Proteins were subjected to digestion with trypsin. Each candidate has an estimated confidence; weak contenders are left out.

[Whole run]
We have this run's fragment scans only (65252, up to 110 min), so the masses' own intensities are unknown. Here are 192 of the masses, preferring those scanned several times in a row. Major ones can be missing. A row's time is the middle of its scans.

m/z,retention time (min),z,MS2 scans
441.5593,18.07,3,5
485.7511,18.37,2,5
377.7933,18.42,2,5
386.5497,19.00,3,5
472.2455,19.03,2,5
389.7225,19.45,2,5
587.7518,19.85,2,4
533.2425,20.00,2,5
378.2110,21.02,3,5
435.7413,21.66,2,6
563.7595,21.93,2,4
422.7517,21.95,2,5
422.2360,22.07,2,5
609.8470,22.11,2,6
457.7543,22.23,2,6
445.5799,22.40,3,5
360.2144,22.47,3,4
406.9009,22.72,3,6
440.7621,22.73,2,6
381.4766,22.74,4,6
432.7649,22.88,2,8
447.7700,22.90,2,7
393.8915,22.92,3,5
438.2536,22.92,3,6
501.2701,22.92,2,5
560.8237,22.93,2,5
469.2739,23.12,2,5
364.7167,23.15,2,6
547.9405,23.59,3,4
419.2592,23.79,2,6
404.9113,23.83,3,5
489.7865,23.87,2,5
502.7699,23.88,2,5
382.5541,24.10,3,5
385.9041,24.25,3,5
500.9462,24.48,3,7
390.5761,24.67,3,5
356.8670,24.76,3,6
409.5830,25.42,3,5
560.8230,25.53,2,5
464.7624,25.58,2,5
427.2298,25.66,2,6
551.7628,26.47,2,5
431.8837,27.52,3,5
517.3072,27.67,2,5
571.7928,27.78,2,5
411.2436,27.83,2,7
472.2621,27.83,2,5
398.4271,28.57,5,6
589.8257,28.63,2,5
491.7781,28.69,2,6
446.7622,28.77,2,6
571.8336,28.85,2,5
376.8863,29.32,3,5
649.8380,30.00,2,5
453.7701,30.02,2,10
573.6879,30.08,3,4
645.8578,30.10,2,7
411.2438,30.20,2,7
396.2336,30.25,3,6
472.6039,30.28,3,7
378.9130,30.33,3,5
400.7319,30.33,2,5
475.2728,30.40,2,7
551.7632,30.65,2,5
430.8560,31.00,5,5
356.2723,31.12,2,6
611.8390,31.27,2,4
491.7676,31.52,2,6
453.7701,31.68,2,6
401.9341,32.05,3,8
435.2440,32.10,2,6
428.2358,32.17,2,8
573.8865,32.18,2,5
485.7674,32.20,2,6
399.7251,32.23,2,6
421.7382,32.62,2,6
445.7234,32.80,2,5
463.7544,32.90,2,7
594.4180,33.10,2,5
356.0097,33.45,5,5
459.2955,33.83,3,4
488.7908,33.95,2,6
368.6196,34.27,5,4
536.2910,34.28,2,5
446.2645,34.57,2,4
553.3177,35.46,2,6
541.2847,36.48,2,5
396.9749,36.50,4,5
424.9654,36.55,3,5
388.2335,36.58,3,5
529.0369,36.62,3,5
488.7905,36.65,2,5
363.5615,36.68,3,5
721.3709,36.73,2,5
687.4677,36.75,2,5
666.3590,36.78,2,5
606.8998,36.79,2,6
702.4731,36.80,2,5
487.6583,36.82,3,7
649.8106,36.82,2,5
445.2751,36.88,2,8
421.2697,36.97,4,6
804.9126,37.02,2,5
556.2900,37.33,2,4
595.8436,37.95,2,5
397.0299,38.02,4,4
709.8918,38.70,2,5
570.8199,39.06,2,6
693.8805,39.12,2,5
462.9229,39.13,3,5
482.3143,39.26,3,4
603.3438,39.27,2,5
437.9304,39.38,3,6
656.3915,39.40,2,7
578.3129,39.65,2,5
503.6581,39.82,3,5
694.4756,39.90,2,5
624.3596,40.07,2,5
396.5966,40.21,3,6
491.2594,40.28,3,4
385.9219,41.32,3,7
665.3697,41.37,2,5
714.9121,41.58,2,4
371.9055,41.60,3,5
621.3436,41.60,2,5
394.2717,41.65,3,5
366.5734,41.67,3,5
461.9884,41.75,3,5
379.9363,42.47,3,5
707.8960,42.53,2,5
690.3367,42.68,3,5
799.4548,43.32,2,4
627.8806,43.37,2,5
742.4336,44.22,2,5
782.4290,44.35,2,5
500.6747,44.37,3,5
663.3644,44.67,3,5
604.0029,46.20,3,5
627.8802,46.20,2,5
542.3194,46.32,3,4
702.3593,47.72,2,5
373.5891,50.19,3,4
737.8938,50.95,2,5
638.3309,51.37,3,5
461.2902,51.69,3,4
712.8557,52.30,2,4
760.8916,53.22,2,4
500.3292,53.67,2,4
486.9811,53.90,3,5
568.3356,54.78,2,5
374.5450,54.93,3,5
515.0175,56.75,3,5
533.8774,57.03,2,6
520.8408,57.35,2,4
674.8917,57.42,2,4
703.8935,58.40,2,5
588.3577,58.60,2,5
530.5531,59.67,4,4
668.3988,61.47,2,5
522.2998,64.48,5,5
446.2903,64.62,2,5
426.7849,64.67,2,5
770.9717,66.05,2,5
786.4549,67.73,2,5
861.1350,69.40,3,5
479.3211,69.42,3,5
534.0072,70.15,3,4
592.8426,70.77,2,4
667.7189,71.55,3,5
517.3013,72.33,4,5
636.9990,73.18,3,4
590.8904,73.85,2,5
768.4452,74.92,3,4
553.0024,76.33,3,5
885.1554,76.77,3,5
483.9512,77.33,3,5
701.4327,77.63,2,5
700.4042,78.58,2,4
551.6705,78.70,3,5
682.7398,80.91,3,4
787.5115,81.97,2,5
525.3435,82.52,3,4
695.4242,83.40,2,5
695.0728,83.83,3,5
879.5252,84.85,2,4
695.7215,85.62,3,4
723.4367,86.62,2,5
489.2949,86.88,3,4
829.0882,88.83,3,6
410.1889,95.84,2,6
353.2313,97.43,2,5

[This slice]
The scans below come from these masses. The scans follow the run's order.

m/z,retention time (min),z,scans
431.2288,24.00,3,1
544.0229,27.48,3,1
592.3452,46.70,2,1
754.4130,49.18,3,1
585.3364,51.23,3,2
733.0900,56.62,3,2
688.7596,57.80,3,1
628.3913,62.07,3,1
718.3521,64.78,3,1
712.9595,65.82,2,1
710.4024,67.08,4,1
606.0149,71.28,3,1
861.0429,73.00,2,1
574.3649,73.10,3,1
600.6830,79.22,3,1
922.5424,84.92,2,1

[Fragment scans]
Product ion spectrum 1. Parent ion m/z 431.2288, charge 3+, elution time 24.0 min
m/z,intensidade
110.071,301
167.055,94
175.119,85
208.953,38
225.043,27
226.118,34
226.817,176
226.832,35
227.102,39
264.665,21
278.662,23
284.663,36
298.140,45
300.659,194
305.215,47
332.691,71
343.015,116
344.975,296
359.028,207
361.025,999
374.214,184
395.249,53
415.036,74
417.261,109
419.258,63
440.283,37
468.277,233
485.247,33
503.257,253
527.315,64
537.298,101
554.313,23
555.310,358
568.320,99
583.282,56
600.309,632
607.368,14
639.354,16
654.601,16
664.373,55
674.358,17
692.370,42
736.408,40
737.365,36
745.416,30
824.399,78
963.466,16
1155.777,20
Candidate peptides:
#1 (+304.21)-YSHPEAQR (prob. 99%)
Ion assignments: immonium H = 110.07 | y1 = 175.12 | internal PE = 227.10 | internal PEA = 298.14 | y5^2 = 300.66 | intact tag = 305.22 | y3 = 374.21 | a1 = 440.28 | b1 = 468.28 | y4-H2O = 485.25 | y4 = 503.26 | a2 = 527.32 | b2-H2O = 537.30 | b2 = 555.31 | y5-NH3 = 583.28 | y5 = 600.31 | a3 = 664.37 | b3-H2O = 674.36 | b3 = 692.37 | y6 = 737.37 | y7 = 824.40

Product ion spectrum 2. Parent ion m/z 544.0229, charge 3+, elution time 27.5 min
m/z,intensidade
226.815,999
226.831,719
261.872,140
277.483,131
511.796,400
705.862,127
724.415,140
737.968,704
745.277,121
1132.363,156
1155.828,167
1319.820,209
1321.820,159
Candidate peptides: no confident match

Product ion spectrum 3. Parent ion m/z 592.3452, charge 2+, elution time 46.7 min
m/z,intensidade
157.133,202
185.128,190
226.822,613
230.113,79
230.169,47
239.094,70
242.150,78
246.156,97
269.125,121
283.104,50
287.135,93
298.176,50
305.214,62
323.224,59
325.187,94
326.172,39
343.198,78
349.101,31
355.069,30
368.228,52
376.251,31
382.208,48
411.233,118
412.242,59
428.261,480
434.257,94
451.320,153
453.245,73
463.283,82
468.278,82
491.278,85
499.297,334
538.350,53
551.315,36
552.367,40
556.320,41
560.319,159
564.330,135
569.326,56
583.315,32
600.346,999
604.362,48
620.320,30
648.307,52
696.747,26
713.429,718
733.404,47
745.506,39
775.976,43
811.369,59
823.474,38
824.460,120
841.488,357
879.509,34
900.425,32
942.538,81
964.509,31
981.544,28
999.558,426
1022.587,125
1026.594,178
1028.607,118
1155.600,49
Candidate peptides:
#1 ALGTQITAPVGR (prob. 99%)
Ion assignments: a2 = 157.13 | b2 = 185.13 | internal TQ = 230.11 | b3 = 242.15 | internal GTQ-H2O = 269.13 | internal GTQ = 287.14 | b4-H2O = 325.19 | b4 = 343.20 | y4-NH3 = 411.23 | y8-H2O^2 = 412.24 | y4 = 428.26 | b5-H2O = 453.25 | y10-H2O^2 = 491.28 | y5 = 499.30 | y6-NH3 = 583.32 | y6 = 600.35 | y7 = 713.43 | y8-H2O = 823.47 | y8-NH3 = 824.46 | y8 = 841.49 | y9 = 942.54 | y10-H2O = 981.54 | y10 = 999.56

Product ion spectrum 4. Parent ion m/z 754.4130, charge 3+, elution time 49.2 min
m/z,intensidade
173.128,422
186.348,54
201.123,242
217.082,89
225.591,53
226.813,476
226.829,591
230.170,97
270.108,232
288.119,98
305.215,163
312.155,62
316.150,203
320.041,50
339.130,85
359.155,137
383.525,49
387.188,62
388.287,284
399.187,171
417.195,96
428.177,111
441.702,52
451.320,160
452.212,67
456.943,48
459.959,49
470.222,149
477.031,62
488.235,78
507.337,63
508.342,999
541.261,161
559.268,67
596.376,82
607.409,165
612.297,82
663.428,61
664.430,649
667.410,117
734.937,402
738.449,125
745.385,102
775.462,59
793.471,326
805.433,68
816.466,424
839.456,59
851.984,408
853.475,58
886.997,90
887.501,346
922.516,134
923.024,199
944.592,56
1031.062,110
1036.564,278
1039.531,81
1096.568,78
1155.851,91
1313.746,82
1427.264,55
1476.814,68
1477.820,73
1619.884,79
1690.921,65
Candidate peptides:
#1 SIDTAAAYK(+304.21)NEEGVGK(+304.21) (prob. 99%)
Ion assignments: a2 = 173.13 | b2 = 201.12 | internal DT = 217.08 | internal DTA-H2O = 270.11 | internal DTA = 288.12 | intact tag = 305.22 | b3 = 316.15 | internal DTAA = 359.16 | b4-H2O = 399.19 | b4 = 417.20 | y1 = 451.32 | b5-H2O = 470.22 | b5 = 488.24 | y2 = 508.34 | b6-H2O = 541.26 | b6 = 559.27 | internal YK(+304.21) = 596.38 | y3 = 607.41 | b7-H2O = 612.30 | y4 = 664.43 | internal AYK(+304.21) = 667.41 | y8^2 = 734.94 | internal AAYK(+304.21) = 738.45 | y5-H2O = 775.46 | y5 = 793.47 | internal K(+304.21)NEE = 805.43 | y9^2 = 816.47 | internal YK(+304.21)NE = 839.46 | y10^2 = 851.98 | y11^2 = 887.50 | y6 = 922.52 | y12^2 = 923.02 | y14^2 = 1031.06 | y7 = 1036.56

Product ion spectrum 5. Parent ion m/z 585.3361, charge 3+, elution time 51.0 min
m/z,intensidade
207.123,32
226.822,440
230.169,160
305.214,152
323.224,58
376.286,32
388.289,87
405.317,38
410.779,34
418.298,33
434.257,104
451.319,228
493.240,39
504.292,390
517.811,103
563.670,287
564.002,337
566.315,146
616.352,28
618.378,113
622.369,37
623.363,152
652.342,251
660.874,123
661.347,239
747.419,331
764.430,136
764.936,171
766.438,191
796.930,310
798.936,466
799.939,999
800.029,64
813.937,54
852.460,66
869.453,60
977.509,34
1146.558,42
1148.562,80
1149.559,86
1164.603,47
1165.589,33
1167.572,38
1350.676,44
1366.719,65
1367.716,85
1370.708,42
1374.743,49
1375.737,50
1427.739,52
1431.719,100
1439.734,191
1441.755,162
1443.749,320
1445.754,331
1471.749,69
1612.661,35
Candidate peptides:
#1 (+304.21)-EALELRDGDK(+304.21) (prob. 95%)
Ion assignments: intact tag = 305.21 | b1 = 434.26 | y1 = 451.32 | y6^2 = 504.29 | b7^2 = 566.32 | y8-H2O^2 = 616.35 | b3 = 618.38 | y3 = 623.36 | b9^2 = 652.34 | y9^2 = 660.87 | b4 = 747.42

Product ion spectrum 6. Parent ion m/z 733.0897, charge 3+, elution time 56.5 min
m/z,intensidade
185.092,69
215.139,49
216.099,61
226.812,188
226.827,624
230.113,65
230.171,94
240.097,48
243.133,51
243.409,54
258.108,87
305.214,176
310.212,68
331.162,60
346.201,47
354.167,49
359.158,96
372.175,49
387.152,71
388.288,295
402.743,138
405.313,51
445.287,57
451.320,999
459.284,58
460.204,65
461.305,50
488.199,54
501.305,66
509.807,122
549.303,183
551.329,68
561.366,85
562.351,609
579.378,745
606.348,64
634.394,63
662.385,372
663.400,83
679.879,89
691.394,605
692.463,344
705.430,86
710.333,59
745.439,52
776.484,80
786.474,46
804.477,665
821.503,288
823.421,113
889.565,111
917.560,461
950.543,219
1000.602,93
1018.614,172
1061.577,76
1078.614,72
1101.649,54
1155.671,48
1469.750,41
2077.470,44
Candidate peptides:
#1 K(+304.21)EELLTTQEELQK(+304.21) (prob. 98%)
Ion assignments: internal LT = 215.14 | internal TQ = 230.11 | internal QE-H2O = 240.10 | internal EL = 243.13 | internal QE = 258.11 | intact tag = 305.21 | internal TTQ = 331.16 | b3^2 = 346.20 | internal EEL-H2O = 354.17 | internal TQE = 359.16 | internal EEL = 372.18 | internal QEE = 387.15 | b4^2 = 402.74 | a1 = 405.31 | y1 = 451.32 | b5^2 = 459.28 | internal TTQE = 460.20 | internal TQEE = 488.20 | b6^2 = 509.81 | b7-H2O^2 = 551.33 | y2-H2O = 561.37 | b2 = 562.35 | y2 = 579.38 | a3 = 663.40 | b9-H2O^2 = 679.88 | b3 = 691.39 | y3 = 692.46 | a4 = 776.48 | b4-H2O = 786.47 | b4 = 804.48 | y4 = 821.50 | a5 = 889.57 | b5 = 917.56 | y5 = 950.54 | b6-H2O = 1000.60 | b6 = 1018.61 | y6-NH3 = 1061.58 | y6 = 1078.61 | b7-H2O = 1101.65

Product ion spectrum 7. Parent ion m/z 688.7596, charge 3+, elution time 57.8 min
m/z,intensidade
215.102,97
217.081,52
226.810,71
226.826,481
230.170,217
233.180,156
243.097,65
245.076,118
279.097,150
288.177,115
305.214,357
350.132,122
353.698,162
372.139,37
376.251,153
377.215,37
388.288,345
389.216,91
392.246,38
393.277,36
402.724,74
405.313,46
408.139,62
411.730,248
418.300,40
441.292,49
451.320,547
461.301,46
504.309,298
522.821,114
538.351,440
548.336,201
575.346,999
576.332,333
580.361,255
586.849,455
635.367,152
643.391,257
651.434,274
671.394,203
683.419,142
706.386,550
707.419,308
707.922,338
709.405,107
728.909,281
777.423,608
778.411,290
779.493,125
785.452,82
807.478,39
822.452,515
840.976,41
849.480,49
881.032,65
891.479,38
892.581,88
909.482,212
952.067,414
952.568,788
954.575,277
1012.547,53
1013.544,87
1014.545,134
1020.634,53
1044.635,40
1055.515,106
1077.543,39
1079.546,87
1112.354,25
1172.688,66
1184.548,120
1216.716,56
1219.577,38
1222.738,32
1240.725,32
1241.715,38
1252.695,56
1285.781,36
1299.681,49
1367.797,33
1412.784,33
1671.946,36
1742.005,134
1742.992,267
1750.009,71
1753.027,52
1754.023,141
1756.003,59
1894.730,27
Candidate peptides:
#1 (+304.21)-SK(+304.21)GYQLQISK(+304.21) (prob. 99%)
Ion assignments: intact tag = 305.21 | b1 = 392.25 | b3^2 = 441.29 | y1 = 451.32 | b4^2 = 522.82 | y2 = 538.35 | b5^2 = 586.85 | b6^2 = 643.39 | y3 = 651.43 | b7^2 = 707.42 | b7^2 M+1 = 707.92 | y4 = 779.49 | b9^2 = 807.48 | y5 = 892.58 | y6 = 1020.63 | b4 = 1044.64 | b5 = 1172.69 | y8 = 1240.73 | b6 = 1285.78

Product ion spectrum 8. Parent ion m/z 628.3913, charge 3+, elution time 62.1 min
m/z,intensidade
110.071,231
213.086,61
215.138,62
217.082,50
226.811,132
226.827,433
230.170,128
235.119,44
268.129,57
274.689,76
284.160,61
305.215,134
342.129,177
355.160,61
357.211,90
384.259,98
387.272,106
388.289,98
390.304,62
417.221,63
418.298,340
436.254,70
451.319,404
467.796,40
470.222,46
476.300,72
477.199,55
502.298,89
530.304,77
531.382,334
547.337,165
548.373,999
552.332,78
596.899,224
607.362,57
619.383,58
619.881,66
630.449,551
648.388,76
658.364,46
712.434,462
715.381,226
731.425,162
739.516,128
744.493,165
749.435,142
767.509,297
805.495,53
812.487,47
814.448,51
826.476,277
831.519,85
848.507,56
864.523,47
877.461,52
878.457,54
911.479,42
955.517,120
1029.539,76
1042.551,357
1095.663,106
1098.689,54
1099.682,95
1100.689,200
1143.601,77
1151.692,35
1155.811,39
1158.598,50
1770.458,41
Candidate peptides:
#1 (+304.21)-LLVHPSTSPVPK(+304.21) (prob. 99%)
Ion assignments: immonium H = 110.07 | y2^2 = 274.69 | internal SPV = 284.16 | intact tag = 305.22 | b4^2 = 384.26 | a1 = 390.30 | b1 = 418.30 | y1 = 451.32 | internal PSTSP = 470.22 | b6^2 = 476.30 | b2 = 531.38 | y2 = 548.37 | b3 = 630.45 | a4 = 739.52 | y4 = 744.49 | b4 = 767.51 | y5 = 831.52
Likely co-fragmented peptide: (+304.21)-LETTVPDEYQGSAVGQINQR (4+, m/z 628.08): y3 = 417.22 | y4 = 530.30 | b2 = 547.34 | b3 = 648.39 | y5 = 658.36 | y6 = 715.38 | b4 = 749.44 | y7 = 814.45 | b5 = 848.51 | y10 = 1029.54

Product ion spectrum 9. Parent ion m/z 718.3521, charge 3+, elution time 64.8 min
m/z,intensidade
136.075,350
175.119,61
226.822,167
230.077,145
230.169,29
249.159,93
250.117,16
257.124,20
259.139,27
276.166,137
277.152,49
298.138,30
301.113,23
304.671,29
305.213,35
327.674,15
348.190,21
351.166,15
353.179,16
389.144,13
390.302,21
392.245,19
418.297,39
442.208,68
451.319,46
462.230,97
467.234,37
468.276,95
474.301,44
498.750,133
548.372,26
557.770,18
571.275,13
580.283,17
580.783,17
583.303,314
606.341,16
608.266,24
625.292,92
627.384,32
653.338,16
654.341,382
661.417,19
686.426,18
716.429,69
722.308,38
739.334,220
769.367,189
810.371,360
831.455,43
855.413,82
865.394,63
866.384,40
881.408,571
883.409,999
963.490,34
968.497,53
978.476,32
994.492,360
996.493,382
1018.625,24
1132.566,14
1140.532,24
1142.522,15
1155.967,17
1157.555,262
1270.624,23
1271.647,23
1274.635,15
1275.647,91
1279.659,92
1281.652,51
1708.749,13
Candidate peptides:
#1 (+304.21)-YDAN(+0.98)NIYLAANYGETR (prob. 98%)
Ion assignments: immonium Y = 136.08 | y1 = 175.12 | internal N(+0.98)N = 230.08 | internal IY-CO = 249.16 | internal AAN = 257.12 | y2-NH3 = 259.14 | y2 = 276.17 | internal IY = 277.15 | internal AN(+0.98)N = 301.11 | intact tag = 305.21 | internal YLA = 348.19 | y4 = 462.23 | b1 = 468.28 | b2 = 583.30 | y5-NH3 = 608.27 | y5 = 625.29 | b3 = 654.34 | y6-NH3 = 722.31 | y6 = 739.33 | b4 = 769.37 | y7 = 810.37 | a5 = 855.41 | b5-H2O = 865.39 | b5-NH3 = 866.38 | y8 = 881.41 | b5 = 883.41 | a6 = 968.50 | b6-H2O = 978.48 | y9 = 994.49 | b6 = 996.49 | y10-NH3 = 1140.53 | b7-NH3 = 1142.52 | y10 = 1157.56

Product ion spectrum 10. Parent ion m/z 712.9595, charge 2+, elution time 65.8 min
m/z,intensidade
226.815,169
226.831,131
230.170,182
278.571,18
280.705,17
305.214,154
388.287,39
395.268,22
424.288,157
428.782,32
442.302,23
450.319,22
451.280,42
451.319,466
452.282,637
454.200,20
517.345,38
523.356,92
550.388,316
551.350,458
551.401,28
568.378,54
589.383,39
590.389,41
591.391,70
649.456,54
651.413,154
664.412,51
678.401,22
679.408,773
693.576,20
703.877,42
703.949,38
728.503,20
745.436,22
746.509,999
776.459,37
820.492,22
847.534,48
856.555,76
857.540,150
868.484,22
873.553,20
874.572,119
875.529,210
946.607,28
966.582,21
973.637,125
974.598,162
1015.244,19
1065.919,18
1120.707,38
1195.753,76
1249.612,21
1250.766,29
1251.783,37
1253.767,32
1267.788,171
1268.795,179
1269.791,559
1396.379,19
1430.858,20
Candidate peptides:
#1 (+304.21)-FVQPVVK(+304.21) (prob. 99%)
Ion assignments: intact tag = 305.21 | a1 = 424.29 | y1 = 451.32 | b1 = 452.28 | a2 = 523.36 | y2 = 550.39 | b2 = 551.35 | y3 = 649.46 | a3 = 651.41 | b3 = 679.41 | precursor-H2O^2 = 703.95 | y4-H2O = 728.50 | y4 = 746.51 | b4 = 776.46 | a5 = 847.53 | y5-NH3 = 857.54 | y5 = 874.57 | b5 = 875.53 | a6 = 946.61 | y6 = 973.64 | b6 = 974.60

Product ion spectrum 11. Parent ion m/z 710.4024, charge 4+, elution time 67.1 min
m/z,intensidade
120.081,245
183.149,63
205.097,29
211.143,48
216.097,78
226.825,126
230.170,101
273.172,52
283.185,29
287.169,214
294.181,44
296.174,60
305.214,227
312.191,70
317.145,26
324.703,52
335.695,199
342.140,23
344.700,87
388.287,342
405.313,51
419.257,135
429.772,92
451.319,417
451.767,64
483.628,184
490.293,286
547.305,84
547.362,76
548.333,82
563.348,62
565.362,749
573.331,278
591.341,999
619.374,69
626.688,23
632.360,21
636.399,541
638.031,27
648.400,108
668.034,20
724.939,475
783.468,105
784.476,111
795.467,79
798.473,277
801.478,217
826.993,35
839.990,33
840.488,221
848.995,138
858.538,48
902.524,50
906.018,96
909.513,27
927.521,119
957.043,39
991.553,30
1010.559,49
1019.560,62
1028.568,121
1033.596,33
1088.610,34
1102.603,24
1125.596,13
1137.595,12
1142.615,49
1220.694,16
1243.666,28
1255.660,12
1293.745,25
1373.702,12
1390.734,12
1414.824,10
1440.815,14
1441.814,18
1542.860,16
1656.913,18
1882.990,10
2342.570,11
Candidate peptides:
#1 (+304.21)-NATPITNK(+304.21)FTNTSGFANK(+304.21) (prob. 99%)
Ion assignments: immonium F = 120.08 | internal PI-CO = 183.15 | internal GF = 205.10 | internal PI = 211.14 | internal TN = 216.10 | y2^2 = 283.19 | internal TPI-H2O = 294.18 | intact tag = 305.21 | internal TPI = 312.19 | internal TNT = 317.15 | b1 = 419.26 | y1 = 451.32 | b2 = 490.29 | y2-NH3 = 548.33 | a3 = 563.35 | y2 = 565.36 | b3-H2O = 573.33 | b3 = 591.34 | y3-NH3 = 619.37 | y3 = 636.40 | internal TNK(+304.21) = 648.40 | b8^2 = 724.94 | y4 = 783.47 | internal TNK(+304.21)F = 795.47 | b9^2 = 798.47 | b5 = 801.48 | b10-H2O^2 = 839.99 | y5 = 840.49 | b10^2 = 849.00 | internal PITNK(+304.21) = 858.54 | b6 = 902.52 | b11^2 = 906.02 | y6-H2O = 909.51 | y6 = 927.52 | b13-NH3^2 = 991.55 | y7-H2O = 1010.56 | y13^2 = 1019.56 | y7 = 1028.57 | y8 = 1142.62 | y9 = 1243.67 | y10-NH3 = 1373.70 | y10 = 1390.73

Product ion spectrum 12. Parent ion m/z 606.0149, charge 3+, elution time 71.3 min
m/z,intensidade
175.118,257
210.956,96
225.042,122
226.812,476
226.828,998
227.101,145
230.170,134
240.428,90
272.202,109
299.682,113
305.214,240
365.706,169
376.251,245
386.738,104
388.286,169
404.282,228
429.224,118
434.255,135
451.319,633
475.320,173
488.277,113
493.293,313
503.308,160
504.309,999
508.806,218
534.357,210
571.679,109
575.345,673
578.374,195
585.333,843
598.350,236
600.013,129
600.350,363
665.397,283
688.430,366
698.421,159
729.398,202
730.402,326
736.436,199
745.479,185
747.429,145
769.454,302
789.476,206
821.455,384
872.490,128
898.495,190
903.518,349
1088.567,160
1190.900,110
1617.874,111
Candidate peptides:
#1 (+304.21)-VNGITNLAMM(+15.99)K(+304.21) (prob. 98%)
Ion assignments: y2^2 = 299.68 | intact tag = 305.21 | b1 = 404.28 | y1 = 451.32 | y2-CH4SO = 534.36 | b3 = 575.35 | y2 = 598.35 | precursor-H2O^3 = 600.01 | y3-CH4SO = 665.40 | b4 = 688.43 | y3 = 729.40 | y4-CH4SO = 736.44 | b5 = 789.48 | b6 = 903.52

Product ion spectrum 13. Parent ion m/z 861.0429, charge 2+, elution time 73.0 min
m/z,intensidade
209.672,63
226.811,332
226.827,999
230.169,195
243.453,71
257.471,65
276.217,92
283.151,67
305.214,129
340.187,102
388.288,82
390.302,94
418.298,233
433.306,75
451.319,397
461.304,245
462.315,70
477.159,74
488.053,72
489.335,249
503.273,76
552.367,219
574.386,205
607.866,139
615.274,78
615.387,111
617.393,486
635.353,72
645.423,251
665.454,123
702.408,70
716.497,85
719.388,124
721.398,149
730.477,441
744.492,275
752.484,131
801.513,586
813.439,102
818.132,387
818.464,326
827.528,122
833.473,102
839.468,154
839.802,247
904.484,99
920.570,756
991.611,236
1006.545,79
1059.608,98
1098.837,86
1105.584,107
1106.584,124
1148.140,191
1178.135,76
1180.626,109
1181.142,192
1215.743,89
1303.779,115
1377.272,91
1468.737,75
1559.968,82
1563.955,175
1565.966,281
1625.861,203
Candidate peptides:
#1 (+304.21)-LAQLAPASITK(+304.21) (prob. 99%)
Ion assignments: intact tag = 305.21 | a1 = 390.30 | b1 = 418.30 | y1-H2O = 433.31 | y1 = 451.32 | b2 = 489.34 | y2 = 552.37 | b3 = 617.39 | y3 = 665.45 | b4 = 730.48 | y4 = 752.48 | b5 = 801.51 | y6 = 920.57 | y7 = 991.61 | y10 = 1303.78

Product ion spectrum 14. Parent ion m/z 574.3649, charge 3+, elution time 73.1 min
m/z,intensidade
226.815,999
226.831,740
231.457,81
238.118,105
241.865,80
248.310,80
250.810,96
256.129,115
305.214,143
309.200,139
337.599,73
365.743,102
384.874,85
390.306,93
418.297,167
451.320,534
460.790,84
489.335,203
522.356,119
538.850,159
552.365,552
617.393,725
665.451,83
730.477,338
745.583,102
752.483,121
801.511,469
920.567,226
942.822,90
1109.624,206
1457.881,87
Same neutral mass as scan 13, at another charge and at about the same time. The peaks in common include that scan's b3, b4, b5, y1, y2, y3, y4 and y6.
Candidate peptides:
#1 (+304.21)-LAQLAPASITK(+304.21) (prob. 99%)
Ion assignments: internal PAS-H2O = 238.12 | internal PAS = 256.13 | intact tag = 305.21 | a1 = 390.31 | b1 = 418.30 | y1 = 451.32 | y6^2 = 460.79 | b2 = 489.34 | y2 = 552.37 | b3 = 617.39 | y3 = 665.45 | b4 = 730.48 | y4 = 752.48 | b5 = 801.51 | y6 = 920.57

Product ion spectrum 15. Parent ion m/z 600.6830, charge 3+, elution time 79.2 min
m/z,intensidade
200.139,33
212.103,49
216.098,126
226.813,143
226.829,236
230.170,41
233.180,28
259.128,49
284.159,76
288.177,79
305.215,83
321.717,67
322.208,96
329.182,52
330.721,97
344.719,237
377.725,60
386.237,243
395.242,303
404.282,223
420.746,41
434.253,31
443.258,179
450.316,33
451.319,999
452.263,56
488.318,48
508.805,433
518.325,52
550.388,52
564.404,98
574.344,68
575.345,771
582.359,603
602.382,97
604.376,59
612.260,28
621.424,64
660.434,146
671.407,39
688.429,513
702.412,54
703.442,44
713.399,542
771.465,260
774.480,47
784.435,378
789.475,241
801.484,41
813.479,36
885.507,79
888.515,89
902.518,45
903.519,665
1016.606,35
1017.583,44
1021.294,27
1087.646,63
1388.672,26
Against scan 12, this peptide measures about 16.00 Da lighter. Shared peaks include scan 12's b1, b3, b4, b5, b6 and y1. Shifted by that mass: scan 12's y2 to 582.36, y3 to 713.40.
Candidate peptides:
#1 (+304.21)-VNGITNLAMMK(+304.21) (prob. 99%)
Ion assignments: internal TN = 216.10 | intact tag = 305.22 | internal ITN = 329.18 | b1 = 404.28 | y1 = 451.32 | b2 = 518.33 | b3 = 575.35 | y2 = 582.36 | a4 = 660.43 | b4-NH3 = 671.41 | b4 = 688.43 | y3 = 713.40 | b5-H2O = 771.47 | y4 = 784.44 | b5 = 789.48 | b6-H2O = 885.51 | b6 = 903.52 | b7 = 1016.61 | b8 = 1087.65

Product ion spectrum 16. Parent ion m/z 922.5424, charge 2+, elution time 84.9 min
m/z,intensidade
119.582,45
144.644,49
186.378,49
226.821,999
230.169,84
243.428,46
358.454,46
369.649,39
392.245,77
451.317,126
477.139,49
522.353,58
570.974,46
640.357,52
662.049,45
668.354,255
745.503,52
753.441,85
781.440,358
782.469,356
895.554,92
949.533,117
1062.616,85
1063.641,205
Candidate peptides:
#1 (+304.21)-SFELPALPYAK(+304.21) (prob. 99%)
Ion assignments: b1 = 392.25 | y1 = 451.32 | y2 = 522.35 | a3 = 640.36 | b3 = 668.35 | a4 = 753.44 | b4 = 781.44 | y4 = 782.47 | y5 = 895.55 | b6 = 949.53 | b7 = 1062.62 | y7 = 1063.64

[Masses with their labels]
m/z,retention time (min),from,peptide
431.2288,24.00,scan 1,(+304.21)-YSHPEAQR
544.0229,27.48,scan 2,unlabelled
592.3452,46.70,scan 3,ALGTQITAPVGR
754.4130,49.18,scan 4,SIDTAAAYK(+304.21)NEEGVGK(+304.21)
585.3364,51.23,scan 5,(+304.21)-EALELRDGDK(+304.21)
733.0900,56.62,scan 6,K(+304.21)EELLTTQEELQK(+304.21)
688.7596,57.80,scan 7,(+304.21)-SK(+304.21)GYQLQISK(+304.21)
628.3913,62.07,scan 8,(+304.21)-LLVHPSTSPVPK(+304.21)
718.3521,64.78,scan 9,(+304.21)-YDAN(+0.98)NIYLAANYGETR
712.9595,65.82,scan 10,(+304.21)-FVQPVVK(+304.21)
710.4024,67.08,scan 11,(+304.21)-NATPITNK(+304.21)FTNTSGFANK(+304.21)
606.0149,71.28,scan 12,(+304.21)-VNGITNLAMM(+15.99)K(+304.21)
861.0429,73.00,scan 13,(+304.21)-LAQLAPASITK(+304.21)
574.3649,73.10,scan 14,(+304.21)-LAQLAPASITK(+304.21)
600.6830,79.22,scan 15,(+304.21)-VNGITNLAMMK(+304.21)
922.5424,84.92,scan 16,(+304.21)-SFELPALPYAK(+304.21)